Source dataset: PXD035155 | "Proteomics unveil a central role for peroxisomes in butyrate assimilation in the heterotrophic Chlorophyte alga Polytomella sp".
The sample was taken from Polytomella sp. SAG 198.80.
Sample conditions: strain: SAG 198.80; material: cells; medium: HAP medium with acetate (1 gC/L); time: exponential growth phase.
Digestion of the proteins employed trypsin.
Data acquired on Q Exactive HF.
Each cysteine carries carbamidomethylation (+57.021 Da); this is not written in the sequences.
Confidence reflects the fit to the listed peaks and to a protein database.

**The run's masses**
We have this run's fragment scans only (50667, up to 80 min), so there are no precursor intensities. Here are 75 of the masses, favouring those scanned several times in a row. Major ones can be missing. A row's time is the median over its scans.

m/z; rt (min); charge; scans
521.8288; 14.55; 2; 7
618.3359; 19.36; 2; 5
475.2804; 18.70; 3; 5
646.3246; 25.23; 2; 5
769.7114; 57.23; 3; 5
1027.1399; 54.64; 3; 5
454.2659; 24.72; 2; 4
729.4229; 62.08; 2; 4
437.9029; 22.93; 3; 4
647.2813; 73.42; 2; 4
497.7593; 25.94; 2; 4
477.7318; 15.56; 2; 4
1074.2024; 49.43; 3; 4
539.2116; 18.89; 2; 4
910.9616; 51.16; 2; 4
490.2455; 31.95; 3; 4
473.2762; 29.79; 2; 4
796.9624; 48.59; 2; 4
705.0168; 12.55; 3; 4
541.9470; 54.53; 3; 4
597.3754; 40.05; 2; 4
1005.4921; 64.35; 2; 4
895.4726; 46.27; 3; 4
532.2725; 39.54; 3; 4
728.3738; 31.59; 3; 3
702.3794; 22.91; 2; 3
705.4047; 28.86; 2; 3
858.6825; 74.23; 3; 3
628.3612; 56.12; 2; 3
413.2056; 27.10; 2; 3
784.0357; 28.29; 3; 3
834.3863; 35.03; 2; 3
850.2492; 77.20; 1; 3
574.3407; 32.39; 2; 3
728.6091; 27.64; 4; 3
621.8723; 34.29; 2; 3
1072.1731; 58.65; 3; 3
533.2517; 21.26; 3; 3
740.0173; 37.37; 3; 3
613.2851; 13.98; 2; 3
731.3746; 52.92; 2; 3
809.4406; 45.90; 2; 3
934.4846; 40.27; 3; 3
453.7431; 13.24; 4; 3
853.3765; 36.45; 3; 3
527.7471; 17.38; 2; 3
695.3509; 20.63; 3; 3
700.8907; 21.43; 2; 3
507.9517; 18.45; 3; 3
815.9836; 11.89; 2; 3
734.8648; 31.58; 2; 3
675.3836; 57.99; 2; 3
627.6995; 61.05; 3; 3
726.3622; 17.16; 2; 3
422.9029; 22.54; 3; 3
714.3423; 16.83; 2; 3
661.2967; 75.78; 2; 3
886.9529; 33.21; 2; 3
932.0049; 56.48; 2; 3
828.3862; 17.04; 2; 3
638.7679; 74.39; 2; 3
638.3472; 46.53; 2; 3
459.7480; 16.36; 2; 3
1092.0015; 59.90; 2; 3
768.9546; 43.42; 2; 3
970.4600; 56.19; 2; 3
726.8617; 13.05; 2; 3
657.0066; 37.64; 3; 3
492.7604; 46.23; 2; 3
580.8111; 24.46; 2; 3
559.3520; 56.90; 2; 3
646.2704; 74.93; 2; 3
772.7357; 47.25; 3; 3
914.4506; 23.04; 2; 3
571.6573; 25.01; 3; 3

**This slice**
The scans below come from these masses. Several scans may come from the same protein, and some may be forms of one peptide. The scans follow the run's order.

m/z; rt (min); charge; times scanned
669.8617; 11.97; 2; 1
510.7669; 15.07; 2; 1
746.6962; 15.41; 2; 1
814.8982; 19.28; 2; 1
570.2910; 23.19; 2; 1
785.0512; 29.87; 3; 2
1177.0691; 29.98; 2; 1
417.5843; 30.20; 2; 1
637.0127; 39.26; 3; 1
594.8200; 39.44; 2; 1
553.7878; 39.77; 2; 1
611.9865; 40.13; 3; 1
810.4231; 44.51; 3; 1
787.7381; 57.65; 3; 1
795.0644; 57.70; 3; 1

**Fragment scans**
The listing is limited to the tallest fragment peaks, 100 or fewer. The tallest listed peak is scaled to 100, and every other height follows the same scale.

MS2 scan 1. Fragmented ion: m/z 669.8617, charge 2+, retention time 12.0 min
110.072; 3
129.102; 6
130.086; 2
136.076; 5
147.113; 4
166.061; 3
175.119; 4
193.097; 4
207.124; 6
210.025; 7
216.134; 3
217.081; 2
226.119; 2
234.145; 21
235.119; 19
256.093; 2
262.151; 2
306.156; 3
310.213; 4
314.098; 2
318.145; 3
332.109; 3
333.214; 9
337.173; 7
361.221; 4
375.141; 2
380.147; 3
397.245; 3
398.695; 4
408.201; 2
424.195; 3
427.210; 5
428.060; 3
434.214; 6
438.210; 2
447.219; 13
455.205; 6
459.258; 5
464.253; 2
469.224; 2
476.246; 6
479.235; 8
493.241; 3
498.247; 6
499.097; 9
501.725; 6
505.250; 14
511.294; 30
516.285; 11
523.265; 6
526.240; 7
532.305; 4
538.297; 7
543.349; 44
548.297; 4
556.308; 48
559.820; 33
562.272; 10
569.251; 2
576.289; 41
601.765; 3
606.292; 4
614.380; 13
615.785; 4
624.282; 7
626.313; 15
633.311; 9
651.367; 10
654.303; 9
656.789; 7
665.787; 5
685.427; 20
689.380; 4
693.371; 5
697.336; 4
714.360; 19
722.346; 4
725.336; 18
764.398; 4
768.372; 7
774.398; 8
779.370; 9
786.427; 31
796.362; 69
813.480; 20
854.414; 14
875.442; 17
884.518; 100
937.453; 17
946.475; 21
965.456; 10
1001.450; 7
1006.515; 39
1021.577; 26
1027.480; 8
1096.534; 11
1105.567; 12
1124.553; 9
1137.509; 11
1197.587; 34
Plausible peptides:
1) GYPHAQAAPLVSK - 99%
From: Long-chain-fatty-acid--CoA ligase (PPAR00522_LOCUS1212, A0A7S0UJY6, Polytomella parva)
Marked peaks: 110.072: imm(H) | 129.102: y1-H2O | 130.086: y1-NH3 | 136.076: imm(Y) | 147.113: y1 | 193.097: a2 | 207.124: internal PH-CO | 216.134: y2-H2O | 234.145: y2 | 235.119: internal PH | 306.156: internal PHA | 310.213: internal PLV | 318.145: b3 | 333.214: y3 | 397.245: internal PLVS | 398.695: b8^2 | 408.201: internal HAQA | 427.210: a4 | 434.214: internal PHAQ | 438.210: b9-H2O^2 | 447.219: b9^2 | 455.205: b4 | 498.247: a5 | 505.250: internal PHAQA | 511.294: y10^2 | 526.240: b5 | 543.349: y5 | 559.820: y11^2 | 576.289: internal PHAQAA | 614.380: y6 | 654.303: b6 | 685.427: y7 | 725.336: b7 | 796.362: b8 | 813.480: y8 | 884.518: y9 | 1006.515: b10 | 1021.577: y10 | 1105.567: b11

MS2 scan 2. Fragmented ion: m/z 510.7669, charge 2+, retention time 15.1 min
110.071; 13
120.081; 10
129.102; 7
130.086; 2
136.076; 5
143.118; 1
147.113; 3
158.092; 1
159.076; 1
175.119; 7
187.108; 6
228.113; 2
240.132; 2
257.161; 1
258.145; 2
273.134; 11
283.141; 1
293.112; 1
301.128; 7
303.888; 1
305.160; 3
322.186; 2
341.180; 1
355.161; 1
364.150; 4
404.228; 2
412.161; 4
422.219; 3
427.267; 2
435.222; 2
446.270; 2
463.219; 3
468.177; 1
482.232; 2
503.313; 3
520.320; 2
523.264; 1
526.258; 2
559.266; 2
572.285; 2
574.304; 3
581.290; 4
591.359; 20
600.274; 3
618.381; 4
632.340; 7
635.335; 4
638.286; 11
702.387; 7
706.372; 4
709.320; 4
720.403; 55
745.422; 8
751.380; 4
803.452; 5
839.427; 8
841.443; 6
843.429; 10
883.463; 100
Plausible peptides:
1) HYEAVVFR - 99%
From: Citrate synthase (PPAR00522_LOCUS16963, A0A7S0VEM7, Polytomella parva)
Marked peaks: 110.071: imm(H) | 120.081: imm(F) | 136.076: imm(Y) | 158.092: y1-NH3 | 175.119: y1 | 273.134: a2 | 293.112: internal YE | 301.128: b2 | 305.160: y2-NH3 | 322.186: y2 | 364.150: internal YEA | 404.228: y3-NH3 | 412.161: b3-H2O | 463.219: internal YEAV | 520.320: y4 | 591.359: y5 | 600.274: b5 | 702.387: y6-H2O | 720.403: y6 | 883.463: y7

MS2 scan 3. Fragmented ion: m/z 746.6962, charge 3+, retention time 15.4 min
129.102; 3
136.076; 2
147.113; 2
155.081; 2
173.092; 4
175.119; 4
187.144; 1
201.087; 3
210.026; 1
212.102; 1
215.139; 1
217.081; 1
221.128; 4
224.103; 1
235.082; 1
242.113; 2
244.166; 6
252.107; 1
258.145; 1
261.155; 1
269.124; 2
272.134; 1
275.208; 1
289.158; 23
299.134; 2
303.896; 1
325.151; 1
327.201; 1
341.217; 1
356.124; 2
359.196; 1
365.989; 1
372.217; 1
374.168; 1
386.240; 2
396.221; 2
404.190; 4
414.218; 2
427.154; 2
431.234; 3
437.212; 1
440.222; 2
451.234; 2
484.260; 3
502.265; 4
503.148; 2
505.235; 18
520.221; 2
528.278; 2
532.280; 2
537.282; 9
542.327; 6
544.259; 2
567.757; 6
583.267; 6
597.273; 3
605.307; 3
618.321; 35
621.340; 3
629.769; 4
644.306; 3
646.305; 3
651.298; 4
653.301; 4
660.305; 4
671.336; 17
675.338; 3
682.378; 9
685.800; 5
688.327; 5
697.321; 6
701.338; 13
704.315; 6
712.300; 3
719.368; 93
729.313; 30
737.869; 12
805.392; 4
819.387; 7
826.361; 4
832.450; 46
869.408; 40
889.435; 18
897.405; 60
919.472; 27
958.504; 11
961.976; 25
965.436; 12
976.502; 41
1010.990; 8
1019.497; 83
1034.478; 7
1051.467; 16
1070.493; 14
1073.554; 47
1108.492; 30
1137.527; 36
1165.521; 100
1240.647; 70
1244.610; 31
Plausible peptides:
1) AEDEQRPAPGGGPGSLTLTDNR - 99%
From: Citrate synthase (PPAR00522_LOCUS16963, A0A7S0VEM7, Polytomella parva)
Marked peaks: 155.081: internal PG | 173.092: a2 | 175.119: y1 | 187.144: internal LT-CO | 201.087: b2 | 212.102: internal PGG | 215.139: internal LT | 217.081: internal TD | 224.103: internal PGS-H2O | 242.113: internal PGS | 258.145: internal GSL | 269.124: internal PGGG | 272.134: y2-NH3 | 289.158: y2 | 299.134: internal GPGS | 404.190: y3 | 427.154: b4-H2O | 437.212: internal PAPGGG | 451.234: y8-H2O^2 | 505.235: y4 | 528.278: y10-H2O^2 | 537.282: y10^2 | 583.267: b12^2 | 618.321: y5 | 651.298: b14-H2O^2 | 660.305: b14^2 | 671.336: y14^2 | 712.300: b6-NH3 | 719.368: y6 | 729.313: b6 | 826.361: b7 | 832.450: y7 | 869.408: a8 | 897.405: b8 | 919.472: y8 | 958.504: y9-H2O | 961.976: y19^2 | 976.502: y9 | 1010.990: y20-NH3^2 | 1019.497: y20^2 | 1051.467: b10 | 1073.554: y10 | 1108.492: b11 | 1137.527: a12 | 1165.521: b12 | 1244.610: y13

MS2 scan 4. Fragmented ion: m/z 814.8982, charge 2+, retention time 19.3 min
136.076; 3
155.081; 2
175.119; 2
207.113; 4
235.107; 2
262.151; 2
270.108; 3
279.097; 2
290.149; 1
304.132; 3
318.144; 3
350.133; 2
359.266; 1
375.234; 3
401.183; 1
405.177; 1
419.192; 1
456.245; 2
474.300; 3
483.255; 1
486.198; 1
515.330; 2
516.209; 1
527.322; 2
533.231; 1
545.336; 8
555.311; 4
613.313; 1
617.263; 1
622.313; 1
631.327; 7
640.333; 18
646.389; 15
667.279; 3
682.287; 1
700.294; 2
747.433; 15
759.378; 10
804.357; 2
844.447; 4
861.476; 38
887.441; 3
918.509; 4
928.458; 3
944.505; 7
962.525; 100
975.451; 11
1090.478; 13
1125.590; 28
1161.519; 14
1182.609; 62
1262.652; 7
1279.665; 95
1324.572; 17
Plausible peptides:
1) AYDPGYTNTTAVISR - 99%
From: Citrate synthase (PPAR00522_LOCUS16963, A0A7S0VEM7, Polytomella parva)
Marked peaks: 136.076: imm(Y) | 155.081: internal PG | 175.119: y1 | 207.113: a2 | 235.107: b2 | 262.151: y2 | 270.108: internal DPG | 279.097: internal YD | 318.144: internal PGY | 350.133: b3 | 375.234: y3 | 419.192: internal PGYT | 474.300: y4 | 486.198: b5-H2O | 527.322: y5-H2O | 533.231: internal PGYTN | 545.336: y5 | 631.327: y12-H2O^2 | 640.333: y12^2 | 646.389: y6 | 667.279: b6 | 747.433: y7 | 844.447: y8-NH3 | 861.476: y8 | 944.505: y9-H2O | 962.525: y9 | 1125.590: y10 | 1182.609: y11 | 1279.665: y12

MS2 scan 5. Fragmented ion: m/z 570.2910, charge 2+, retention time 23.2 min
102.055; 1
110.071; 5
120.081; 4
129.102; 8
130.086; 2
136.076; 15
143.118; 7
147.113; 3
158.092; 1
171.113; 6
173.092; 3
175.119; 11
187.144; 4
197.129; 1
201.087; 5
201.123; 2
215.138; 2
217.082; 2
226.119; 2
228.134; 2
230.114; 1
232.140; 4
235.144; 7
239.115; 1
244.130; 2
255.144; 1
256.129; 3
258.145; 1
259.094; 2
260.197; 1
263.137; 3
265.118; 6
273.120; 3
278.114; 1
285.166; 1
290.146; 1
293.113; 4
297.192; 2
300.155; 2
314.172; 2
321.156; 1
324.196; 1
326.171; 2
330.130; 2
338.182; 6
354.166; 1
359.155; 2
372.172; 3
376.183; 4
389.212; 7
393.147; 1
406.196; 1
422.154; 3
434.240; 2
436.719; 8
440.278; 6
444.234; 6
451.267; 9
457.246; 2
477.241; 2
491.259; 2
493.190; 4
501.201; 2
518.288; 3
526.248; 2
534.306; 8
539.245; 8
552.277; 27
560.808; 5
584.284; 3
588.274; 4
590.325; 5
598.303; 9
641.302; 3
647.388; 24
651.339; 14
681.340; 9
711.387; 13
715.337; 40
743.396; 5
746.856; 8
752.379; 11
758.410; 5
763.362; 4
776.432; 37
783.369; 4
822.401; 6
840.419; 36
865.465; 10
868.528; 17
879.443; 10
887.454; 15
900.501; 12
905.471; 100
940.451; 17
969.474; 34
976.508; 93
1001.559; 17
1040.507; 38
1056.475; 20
Plausible peptides:
1) VAEELM[Oxidation]LYR - 99%
From: Long-chain-fatty-acid--CoA ligase (PPAR00522_LOCUS1212, A0A7S0UJY6, Polytomella parva)
Marked peaks: 102.055: imm(E) | 136.076: imm(Y) | 143.118: a2 | 158.092: y1-NH3 | 171.113: b2 | 175.119: y1 | 300.155: b3 | 321.156: y2-NH3 | 330.130: internal AEE | 338.182: y2 | 434.240: y3-NH3 | 451.267: y3 | 534.306: y4-CH4SO | 598.303: y4 | 647.388: y5-CH4SO | 711.387: y5 | 776.432: y6-CH4SO | 905.471: y7-CH4SO | 969.474: y7 | 976.508: y8-CH4SO | 1040.507: y8

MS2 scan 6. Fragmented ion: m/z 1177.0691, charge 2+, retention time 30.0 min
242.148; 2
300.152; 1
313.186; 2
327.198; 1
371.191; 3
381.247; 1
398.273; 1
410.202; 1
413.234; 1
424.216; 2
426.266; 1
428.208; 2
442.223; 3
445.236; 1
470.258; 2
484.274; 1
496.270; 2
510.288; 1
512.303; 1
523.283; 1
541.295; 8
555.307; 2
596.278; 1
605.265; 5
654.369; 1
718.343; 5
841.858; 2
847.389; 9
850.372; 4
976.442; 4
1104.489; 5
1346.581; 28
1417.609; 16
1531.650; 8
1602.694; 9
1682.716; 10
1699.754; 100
Plausible peptides:
1) VAAALDLPANAGNAQEELCSNPK - 99%
From: Long-chain-fatty-acid--CoA ligase (PPAR00522_LOCUS1212, A0A7S0UJY6, Polytomella parva)
Marked peaks: 242.148: b3 | 300.152: internal ALD | 313.186: b4 | 327.198: internal AAAL | 371.191: internal AALD | 398.273: a5 | 413.234: internal ALDL | 426.266: b5 | 428.208: y4-NH3 | 445.236: y4 | 523.283: b6-H2O | 541.295: b6 | 605.265: y5 | 654.369: b7 | 718.343: y6 | 841.858: y16-NH3^2 | 847.389: y7 | 850.372: y16^2 | 976.442: y8 | 1104.489: y9 | 1346.581: y12 | 1417.609: y13 | 1531.650: y14 | 1602.694: y15 | 1682.716: y16-NH3 | 1699.754: y16

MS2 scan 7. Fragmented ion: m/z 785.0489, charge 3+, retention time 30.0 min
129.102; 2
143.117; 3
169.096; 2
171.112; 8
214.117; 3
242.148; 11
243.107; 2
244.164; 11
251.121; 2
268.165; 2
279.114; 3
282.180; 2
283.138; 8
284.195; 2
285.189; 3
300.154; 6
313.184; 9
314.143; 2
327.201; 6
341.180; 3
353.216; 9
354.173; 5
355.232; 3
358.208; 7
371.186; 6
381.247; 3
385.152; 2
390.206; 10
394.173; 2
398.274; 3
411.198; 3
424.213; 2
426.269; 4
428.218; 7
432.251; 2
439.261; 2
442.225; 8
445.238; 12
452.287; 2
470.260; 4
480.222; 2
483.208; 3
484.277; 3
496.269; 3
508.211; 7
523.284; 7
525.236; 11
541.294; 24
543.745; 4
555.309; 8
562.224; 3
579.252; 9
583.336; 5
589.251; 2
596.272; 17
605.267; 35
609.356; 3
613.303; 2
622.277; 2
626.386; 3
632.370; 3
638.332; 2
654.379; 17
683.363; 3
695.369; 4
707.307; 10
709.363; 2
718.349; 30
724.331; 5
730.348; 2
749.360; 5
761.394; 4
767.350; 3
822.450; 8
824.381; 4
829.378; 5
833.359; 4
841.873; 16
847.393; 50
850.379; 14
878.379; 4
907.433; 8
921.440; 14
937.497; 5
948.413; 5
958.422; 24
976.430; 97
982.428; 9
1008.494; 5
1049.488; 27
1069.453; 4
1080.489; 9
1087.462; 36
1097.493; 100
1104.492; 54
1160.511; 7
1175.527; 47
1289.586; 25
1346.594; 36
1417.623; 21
Same neutral mass as scan 6, in a different charge state and at about the same time. The peaks in common include that scan's y5, y6, y7, y8, y9, y12, y13 and y16^2.
Plausible peptides:
1) VAAALDLPANAGNAQEELCSNPK - 99%
From: Long-chain-fatty-acid--CoA ligase (PPAR00522_LOCUS1212, A0A7S0UJY6, Polytomella parva)
Marked peaks: 129.102: y1-H2O | 143.117: a2 | 169.096: internal PA | 171.112: b2 | 214.117: y4-H2O^2 | 242.148: b3 | 243.107: internal NAG | 244.164: y2 | 282.180: internal LPA | 283.138: internal PAN | 285.189: a4 | 300.154: internal ALD | 313.184: b4 | 314.143: internal NAQ | 327.201: internal AAAL | 341.180: y3-NH3 | 354.173: internal PANA | 358.208: y3 | 398.274: a5 | 411.198: internal PANAG | 426.269: b5 | 445.238: y4 | 523.284: b6-H2O | 525.236: internal PANAGN | 541.294: b6 | 543.745: y9-H2O^2 | 605.267: y5 | 626.386: a7 | 654.379: b7 | 718.349: y6 | 829.378: y7-H2O | 841.873: y16-NH3^2 | 847.393: y7 | 850.379: y16^2 | 958.422: y8-H2O | 976.430: y8 | 1087.462: y9-NH3 | 1104.492: y9 | 1175.527: y10 | 1346.594: y12 | 1417.623: y13

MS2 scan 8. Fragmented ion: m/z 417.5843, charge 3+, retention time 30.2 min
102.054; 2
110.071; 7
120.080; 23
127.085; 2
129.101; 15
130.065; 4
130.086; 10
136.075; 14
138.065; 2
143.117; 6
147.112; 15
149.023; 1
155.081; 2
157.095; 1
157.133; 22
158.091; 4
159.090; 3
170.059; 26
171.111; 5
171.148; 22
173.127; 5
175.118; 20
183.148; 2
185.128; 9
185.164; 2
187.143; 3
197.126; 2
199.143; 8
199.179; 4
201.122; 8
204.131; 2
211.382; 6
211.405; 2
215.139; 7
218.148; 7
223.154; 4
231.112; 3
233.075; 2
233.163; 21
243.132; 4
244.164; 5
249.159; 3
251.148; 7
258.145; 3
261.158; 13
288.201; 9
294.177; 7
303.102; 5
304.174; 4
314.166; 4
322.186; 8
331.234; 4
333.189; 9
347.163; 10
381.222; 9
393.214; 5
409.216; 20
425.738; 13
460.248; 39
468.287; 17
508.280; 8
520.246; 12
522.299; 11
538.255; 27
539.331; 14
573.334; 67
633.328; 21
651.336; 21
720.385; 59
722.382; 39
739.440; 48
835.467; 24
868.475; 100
Plausible peptides:
1) VVALESLAHIAK - 98%
From: Syndetin C-terminal domain-containing protein (PPAR00522_LOCUS11741, A0A7S0YGU5, Polytomella parva)
Marked peaks: 102.054: imm(E) | 110.071: imm(H) | 129.101: y1-H2O | 130.086: y1-NH3 | 147.112: y1 | 171.148: a2 | 199.143: b2 | 201.122: y2-NH3 | 218.148: y2 | 314.166: internal ALE | 322.186: internal LAH | 331.234: y3 | 409.216: internal SLAH | 425.738: y8-H2O^2 | 468.287: y4 | 522.299: y5-NH3 | 539.331: y5 | 739.440: y7 | 868.475: y8

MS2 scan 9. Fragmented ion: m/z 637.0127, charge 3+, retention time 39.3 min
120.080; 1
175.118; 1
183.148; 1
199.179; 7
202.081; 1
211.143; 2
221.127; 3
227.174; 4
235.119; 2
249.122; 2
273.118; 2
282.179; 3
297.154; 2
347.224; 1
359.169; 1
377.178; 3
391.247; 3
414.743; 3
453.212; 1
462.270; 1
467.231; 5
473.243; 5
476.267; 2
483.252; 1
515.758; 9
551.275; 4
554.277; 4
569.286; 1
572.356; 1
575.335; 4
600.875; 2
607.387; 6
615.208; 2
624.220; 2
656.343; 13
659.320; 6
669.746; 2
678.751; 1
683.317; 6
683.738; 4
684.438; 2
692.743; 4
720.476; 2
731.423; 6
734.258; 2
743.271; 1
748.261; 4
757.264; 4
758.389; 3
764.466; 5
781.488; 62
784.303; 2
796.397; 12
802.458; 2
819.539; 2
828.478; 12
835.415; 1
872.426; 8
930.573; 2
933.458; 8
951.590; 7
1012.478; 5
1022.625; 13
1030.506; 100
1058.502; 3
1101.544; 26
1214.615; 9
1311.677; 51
Plausible peptides:
1) IIVSGGAPLAPHIETFMR - 99%
From: Long-chain-fatty-acid--CoA ligase (PPAR00522_LOCUS1212, A0A7S0UJY6, Polytomella parva)
Marked peaks: 120.080: imm(F) | 175.118: y1 | 183.148: internal PL-CO | 199.179: a2 | 202.081: internal SGG | 211.143: internal PL | 221.127: internal TF-CO | 227.174: b2 | 235.119: internal PH | 249.122: internal TF | 273.118: internal SGGA | 282.179: internal APL | 467.231: y7^2 | 515.758: y8^2 | 551.275: y9^2 | 554.277: y4 | 656.343: y11^2 | 683.317: y5 | 796.397: y6 | 933.458: y7 | 1030.506: y8 | 1101.544: y9 | 1311.677: y11

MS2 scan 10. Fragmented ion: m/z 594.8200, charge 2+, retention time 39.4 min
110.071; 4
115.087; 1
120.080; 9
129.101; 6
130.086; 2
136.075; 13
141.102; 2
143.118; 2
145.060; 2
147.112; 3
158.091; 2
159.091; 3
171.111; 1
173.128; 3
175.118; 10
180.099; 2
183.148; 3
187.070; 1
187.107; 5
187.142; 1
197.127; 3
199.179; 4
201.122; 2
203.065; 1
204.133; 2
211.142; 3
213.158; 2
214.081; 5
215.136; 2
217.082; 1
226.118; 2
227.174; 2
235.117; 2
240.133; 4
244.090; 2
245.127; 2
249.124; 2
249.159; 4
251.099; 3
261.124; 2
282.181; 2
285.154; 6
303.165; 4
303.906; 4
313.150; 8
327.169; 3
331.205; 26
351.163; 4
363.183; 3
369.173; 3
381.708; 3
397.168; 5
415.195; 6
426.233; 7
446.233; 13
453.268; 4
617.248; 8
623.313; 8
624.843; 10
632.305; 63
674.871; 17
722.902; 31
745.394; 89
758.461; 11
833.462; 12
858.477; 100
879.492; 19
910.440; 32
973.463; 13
Plausible peptides:
1) SGSVLLWDVGR - 99%
From: Uncharacterized protein (PPAR00522_LOCUS17238, A0A7S0VBG0, Polytomella parva)
Marked peaks: 145.060: b2 | 158.091: y1-NH3 | 159.091: imm(W) | 175.118: y1 | 187.107: internal SV | 199.179: internal LL-CO | 213.158: internal VL | 214.081: b3-H2O | 227.174: internal LL | 313.150: b4-H2O | 331.205: y3 | 415.195: internal LWD | 426.233: b5-H2O | 446.233: y4 | 632.305: y5 | 745.394: y6 | 858.477: y7

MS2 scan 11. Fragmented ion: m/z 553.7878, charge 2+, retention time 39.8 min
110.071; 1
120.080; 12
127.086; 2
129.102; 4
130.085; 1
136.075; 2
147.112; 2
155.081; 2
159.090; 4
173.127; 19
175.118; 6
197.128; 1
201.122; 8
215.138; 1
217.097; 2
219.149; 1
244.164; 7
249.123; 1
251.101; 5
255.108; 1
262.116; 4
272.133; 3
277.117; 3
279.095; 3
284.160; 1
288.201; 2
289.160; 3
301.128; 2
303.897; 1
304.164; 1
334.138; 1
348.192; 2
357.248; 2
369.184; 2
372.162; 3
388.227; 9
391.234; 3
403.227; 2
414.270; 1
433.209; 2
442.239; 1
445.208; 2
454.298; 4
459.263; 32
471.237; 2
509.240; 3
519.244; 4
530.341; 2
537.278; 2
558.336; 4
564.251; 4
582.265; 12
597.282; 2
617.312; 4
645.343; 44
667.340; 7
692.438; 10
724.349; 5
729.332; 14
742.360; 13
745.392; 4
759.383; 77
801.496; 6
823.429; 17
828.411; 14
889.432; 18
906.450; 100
Plausible peptides:
1) SLFNWAVNR - 99%
From: Long-chain-fatty-acid--CoA ligase (PPAR00522_LOCUS1212, A0A7S0UJY6, Polytomella parva)
Marked peaks: 120.080: imm(F) | 159.090: imm(W) | 173.127: a2 | 175.118: y1 | 201.122: b2 | 262.116: internal FN | 272.133: y2-NH3 | 289.160: y2 | 301.128: internal NW | 348.192: b3 | 372.162: internal NWA | 388.227: y3 | 442.239: y4-NH3 | 445.208: b4-NH3 | 459.263: y4 | 645.343: y5 | 742.360: y6-NH3 | 759.383: y6 | 889.432: y7-NH3 | 906.450: y7

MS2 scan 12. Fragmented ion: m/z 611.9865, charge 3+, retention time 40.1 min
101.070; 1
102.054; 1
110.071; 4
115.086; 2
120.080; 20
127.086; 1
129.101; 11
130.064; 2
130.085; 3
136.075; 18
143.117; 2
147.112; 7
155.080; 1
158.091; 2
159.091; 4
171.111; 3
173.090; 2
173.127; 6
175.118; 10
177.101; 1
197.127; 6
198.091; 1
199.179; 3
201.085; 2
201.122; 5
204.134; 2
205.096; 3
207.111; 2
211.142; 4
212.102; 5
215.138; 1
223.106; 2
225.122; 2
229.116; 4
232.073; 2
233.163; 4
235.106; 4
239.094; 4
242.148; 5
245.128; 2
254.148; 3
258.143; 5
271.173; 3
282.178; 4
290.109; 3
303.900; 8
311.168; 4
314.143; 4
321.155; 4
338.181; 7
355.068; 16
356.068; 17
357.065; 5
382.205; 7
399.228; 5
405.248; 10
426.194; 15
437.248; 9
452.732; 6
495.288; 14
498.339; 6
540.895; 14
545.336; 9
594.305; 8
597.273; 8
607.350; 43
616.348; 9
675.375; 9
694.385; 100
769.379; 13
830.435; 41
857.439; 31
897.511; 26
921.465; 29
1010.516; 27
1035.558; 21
Plausible peptides:
1) KLYPNVDFYSGLVYR - 99%
From: Citrate synthase (PPAR00522_LOCUS16963, A0A7S0VEM7, Polytomella parva)
Marked peaks: 120.080: imm(F) | 136.075: imm(Y) | 143.117: internal GL-CO | 158.091: y1-NH3 | 171.111: internal GL | 175.118: y1 | 212.102: internal PN | 258.143: internal SGL | 311.168: internal PNV | 321.155: y2-NH3 | 338.181: y2 | 405.248: b3 | 426.194: internal PNVD | 437.248: y3 | 607.350: y5 | 616.348: b5 | 694.385: y6 | 830.435: b7 | 857.439: y7

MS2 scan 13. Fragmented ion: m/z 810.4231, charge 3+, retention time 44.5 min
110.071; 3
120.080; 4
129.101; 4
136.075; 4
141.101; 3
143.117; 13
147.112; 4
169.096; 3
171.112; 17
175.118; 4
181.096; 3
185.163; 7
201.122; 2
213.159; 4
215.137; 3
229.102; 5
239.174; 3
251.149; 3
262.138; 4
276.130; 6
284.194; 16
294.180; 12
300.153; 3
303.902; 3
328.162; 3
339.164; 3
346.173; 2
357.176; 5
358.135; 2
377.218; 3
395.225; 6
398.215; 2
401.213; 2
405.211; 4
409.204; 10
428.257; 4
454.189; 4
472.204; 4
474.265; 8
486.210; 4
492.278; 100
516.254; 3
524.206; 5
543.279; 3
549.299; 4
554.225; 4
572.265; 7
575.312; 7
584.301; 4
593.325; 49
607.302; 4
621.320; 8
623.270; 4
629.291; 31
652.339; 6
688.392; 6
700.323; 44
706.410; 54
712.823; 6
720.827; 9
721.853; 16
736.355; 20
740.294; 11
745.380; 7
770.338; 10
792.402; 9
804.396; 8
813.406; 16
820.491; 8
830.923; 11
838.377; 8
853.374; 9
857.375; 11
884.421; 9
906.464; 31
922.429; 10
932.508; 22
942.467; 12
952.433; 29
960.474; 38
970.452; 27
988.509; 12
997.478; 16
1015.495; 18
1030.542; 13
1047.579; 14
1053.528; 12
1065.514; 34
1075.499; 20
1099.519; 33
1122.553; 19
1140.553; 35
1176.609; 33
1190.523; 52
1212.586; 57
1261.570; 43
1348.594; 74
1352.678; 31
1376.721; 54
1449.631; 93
Plausible peptides:
1) AVIVEQEHFSIENNLLTPTFK - 99%
From: Long-chain-fatty-acid--CoA ligase (PPAR00522_LOCUS1212, A0A7S0UJY6, Polytomella parva)
Marked peaks: 110.071: imm(H) | 120.080: imm(F) | 129.101: y1-H2O | 143.117: a2 | 147.112: y1 | 171.112: b2 | 284.194: b3 | 294.180: y2 | 300.153: internal TPT | 328.162: internal PTF-H2O | 346.173: internal PTF | 358.135: internal ENN | 377.218: y3-H2O | 395.225: y3 | 474.265: y4-H2O | 492.278: y4 | 524.206: internal EQEH | 575.312: y5-H2O | 593.325: y5 | 688.392: y6-H2O | 706.410: y6 | 830.923: y14^2 | 906.464: b8 | 960.474: b17-H2O^2 | 1015.495: y17-NH3^2 | 1030.542: y9-NH3 | 1047.579: y9 | 1053.528: b9 | 1122.553: b10-H2O | 1140.553: b10 | 1176.609: y10 | 1376.721: y12
Another precursor seems to contribute: APTSADDFIAGYFDK, 2+, precursor 809.37. Ions: 169.096: b2 | 262.138: y2 | 357.176: b4 | 409.204: y3 | 572.265: y4 | 629.291: y5 | 700.323: y6 | 813.406: y7 | 1075.499: y9 | 1190.523: y10 | 1261.570: y11 | 1348.594: y12

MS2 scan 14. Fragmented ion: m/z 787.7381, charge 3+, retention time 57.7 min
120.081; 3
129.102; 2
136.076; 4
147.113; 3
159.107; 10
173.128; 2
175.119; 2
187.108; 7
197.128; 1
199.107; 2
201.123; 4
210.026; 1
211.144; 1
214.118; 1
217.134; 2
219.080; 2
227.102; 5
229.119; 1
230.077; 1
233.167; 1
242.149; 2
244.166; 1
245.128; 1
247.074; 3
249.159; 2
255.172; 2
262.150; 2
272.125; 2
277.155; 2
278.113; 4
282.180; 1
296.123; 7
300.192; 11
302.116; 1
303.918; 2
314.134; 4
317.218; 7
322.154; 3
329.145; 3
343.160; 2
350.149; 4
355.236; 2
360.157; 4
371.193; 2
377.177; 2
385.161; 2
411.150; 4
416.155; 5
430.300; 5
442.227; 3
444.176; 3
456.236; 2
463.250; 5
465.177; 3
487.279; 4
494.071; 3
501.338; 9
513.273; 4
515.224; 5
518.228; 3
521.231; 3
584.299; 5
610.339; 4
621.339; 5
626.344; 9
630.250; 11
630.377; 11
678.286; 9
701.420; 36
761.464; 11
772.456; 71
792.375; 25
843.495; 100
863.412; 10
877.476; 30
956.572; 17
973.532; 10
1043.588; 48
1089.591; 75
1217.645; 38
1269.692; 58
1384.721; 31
Plausible peptides:
1) SVIYWDNVDPESIAAAEALGIK - 99%
From: Long-chain-fatty-acid--CoA ligase (PPAR00522_LOCUS1212, A0A7S0UJY6, Polytomella parva)
Marked peaks: 129.102: y1-H2O | 136.076: imm(Y) | 147.113: y1 | 173.128: internal SI-CO | 187.108: b2 | 199.107: internal PE-CO | 201.123: internal SI | 214.118: internal NV | 227.102: internal PE | 230.077: internal DN | 242.149: internal ALG | 249.159: internal IY-CO | 272.125: internal AAE | 277.155: internal IY | 282.180: b3-H2O | 296.123: internal PES-H2O | 300.192: b3 | 314.134: internal PES | 317.218: y3 | 322.154: internal YW-CO | 329.145: internal DNV | 343.160: internal AAAE | 350.149: internal YW | 355.236: internal ALGI | 371.193: internal EALG | 416.155: internal WDN | 430.300: y4 | 463.250: b4 | 465.177: internal YWD | 501.338: y5 | 515.224: internal WDNV | 626.344: y13-H2O^2 | 630.377: y6 | 701.420: y7 | 772.456: y8 | 843.495: y9 | 956.572: y10 | 1269.692: y13 | 1384.721: y14

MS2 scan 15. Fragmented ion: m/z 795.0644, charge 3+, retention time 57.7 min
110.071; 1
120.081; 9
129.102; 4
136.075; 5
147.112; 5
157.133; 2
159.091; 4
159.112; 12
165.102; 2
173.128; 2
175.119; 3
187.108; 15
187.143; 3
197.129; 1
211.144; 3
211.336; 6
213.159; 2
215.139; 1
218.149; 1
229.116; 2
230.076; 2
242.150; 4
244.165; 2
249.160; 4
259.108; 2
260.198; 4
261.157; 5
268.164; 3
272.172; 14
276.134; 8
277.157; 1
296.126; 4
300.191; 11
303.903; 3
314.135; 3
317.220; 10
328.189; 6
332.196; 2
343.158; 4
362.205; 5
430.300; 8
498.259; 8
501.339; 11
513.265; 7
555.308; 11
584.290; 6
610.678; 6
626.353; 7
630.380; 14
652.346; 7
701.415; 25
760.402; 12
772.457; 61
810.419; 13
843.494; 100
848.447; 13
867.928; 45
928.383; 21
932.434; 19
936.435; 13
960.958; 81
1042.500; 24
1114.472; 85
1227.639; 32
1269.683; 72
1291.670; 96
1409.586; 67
Compared with scan 14, this peptide measures about 21.98 Da heavier. The peaks in common include that scan's y3, y4, y5, y6, y7, y8, y9 and y13.
Plausible peptides:
1) SVIYWDNVDPESIAAAEALGIK with a sodium ion in place of a proton (+21.982 Da) (unlocalised) - 90%
From: Long-chain-fatty-acid--CoA ligase (PPAR00522_LOCUS1212, A0A7S0UJY6, Polytomella parva)
Marked peaks: 129.102: y1-H2O | 136.075: imm(Y) | 147.112: y1 | 159.091: imm(W) | 159.112: y3^2 | 187.108: b2 | 213.159: internal VI | 230.076: internal DN | 242.150: internal ALG | 260.198: y2 | 296.126: internal PES-H2O | 300.191: b3 | 314.135: internal PES | 317.220: y3 | 343.158: internal AAAE | 430.300: y4 | 501.339: y5 | 626.353: y13-H2O^2 | 630.380: y6 | 701.415: y7 | 772.457: y8 | 810.419: y16^2 | 843.494: y9 | 867.928: y17^2 | 960.958: y18^2 | 1042.500: y19^2 | 1114.472: b9 | 1269.683: y13 | 1409.586: b12-H2O

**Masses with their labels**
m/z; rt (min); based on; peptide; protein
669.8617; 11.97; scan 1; GYPHAQAAPLVSK; Long-chain-fatty-acid--CoA ligase (A0A7S0UJY6)
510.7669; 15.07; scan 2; HYEAVVFR; Citrate synthase (A0A7S0VEM7)
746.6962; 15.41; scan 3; AEDEQRPAPGGGPGSLTLTDNR; Citrate synthase (A0A7S0VEM7)
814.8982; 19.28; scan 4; AYDPGYTNTTAVISR; Citrate synthase (A0A7S0VEM7)
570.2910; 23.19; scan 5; VAEELM[Oxidation]LYR; Long-chain-fatty-acid--CoA ligase (A0A7S0UJY6)
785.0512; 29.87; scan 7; VAAALDLPANAGNAQEELCSNPK; Long-chain-fatty-acid--CoA ligase (A0A7S0UJY6)
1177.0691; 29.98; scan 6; VAAALDLPANAGNAQEELCSNPK; Long-chain-fatty-acid--CoA ligase (A0A7S0UJY6)
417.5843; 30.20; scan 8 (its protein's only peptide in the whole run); VVALESLAHIAK; Syndetin C-terminal domain-containing protein (A0A7S0YGU5) (rests on one peptide)
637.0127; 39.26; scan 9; IIVSGGAPLAPHIETFMR; Long-chain-fatty-acid--CoA ligase (A0A7S0UJY6)
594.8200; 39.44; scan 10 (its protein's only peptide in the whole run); SGSVLLWDVGR; Uncharacterized protein (A0A7S0VBG0) (rests on one peptide)
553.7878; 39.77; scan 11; SLFNWAVNR; Long-chain-fatty-acid--CoA ligase (A0A7S0UJY6)
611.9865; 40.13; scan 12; KLYPNVDFYSGLVYR; Citrate synthase (A0A7S0VEM7)
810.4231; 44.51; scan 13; AVIVEQEHFSIENNLLTPTFK; Long-chain-fatty-acid--CoA ligase (A0A7S0UJY6)
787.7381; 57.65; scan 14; SVIYWDNVDPESIAAAEALGIK; Long-chain-fatty-acid--CoA ligase (A0A7S0UJY6)
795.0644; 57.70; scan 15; SVIYWDNVDPESIAAAEALGIK and a sodium ion in place of a proton (+21.982 Da), position not fixed by the fragments; Long-chain-fatty-acid--CoA ligase (A0A7S0UJY6)

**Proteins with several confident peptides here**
- Scans 1, 5, 6, 7, 9, 11, 13, 14 and 15: 7 peptides of Long-chain-fatty-acid--CoA ligase (PPAR00522_LOCUS1212, A0A7S0UJY6, Polytomella parva). These scans cover residues 178-199, 285-293, 346-354, 362-374, 390-407, 572-594 and 620-640 of its 667 residues.
- Scans 2, 3, 4 and 12: 4 peptides of Citrate synthase (PPAR00522_LOCUS16963, A0A7S0VEM7, Polytomella parva). These scans cover residues 18-39, 73-87, 392-406 and 456-463 of its 491 residues.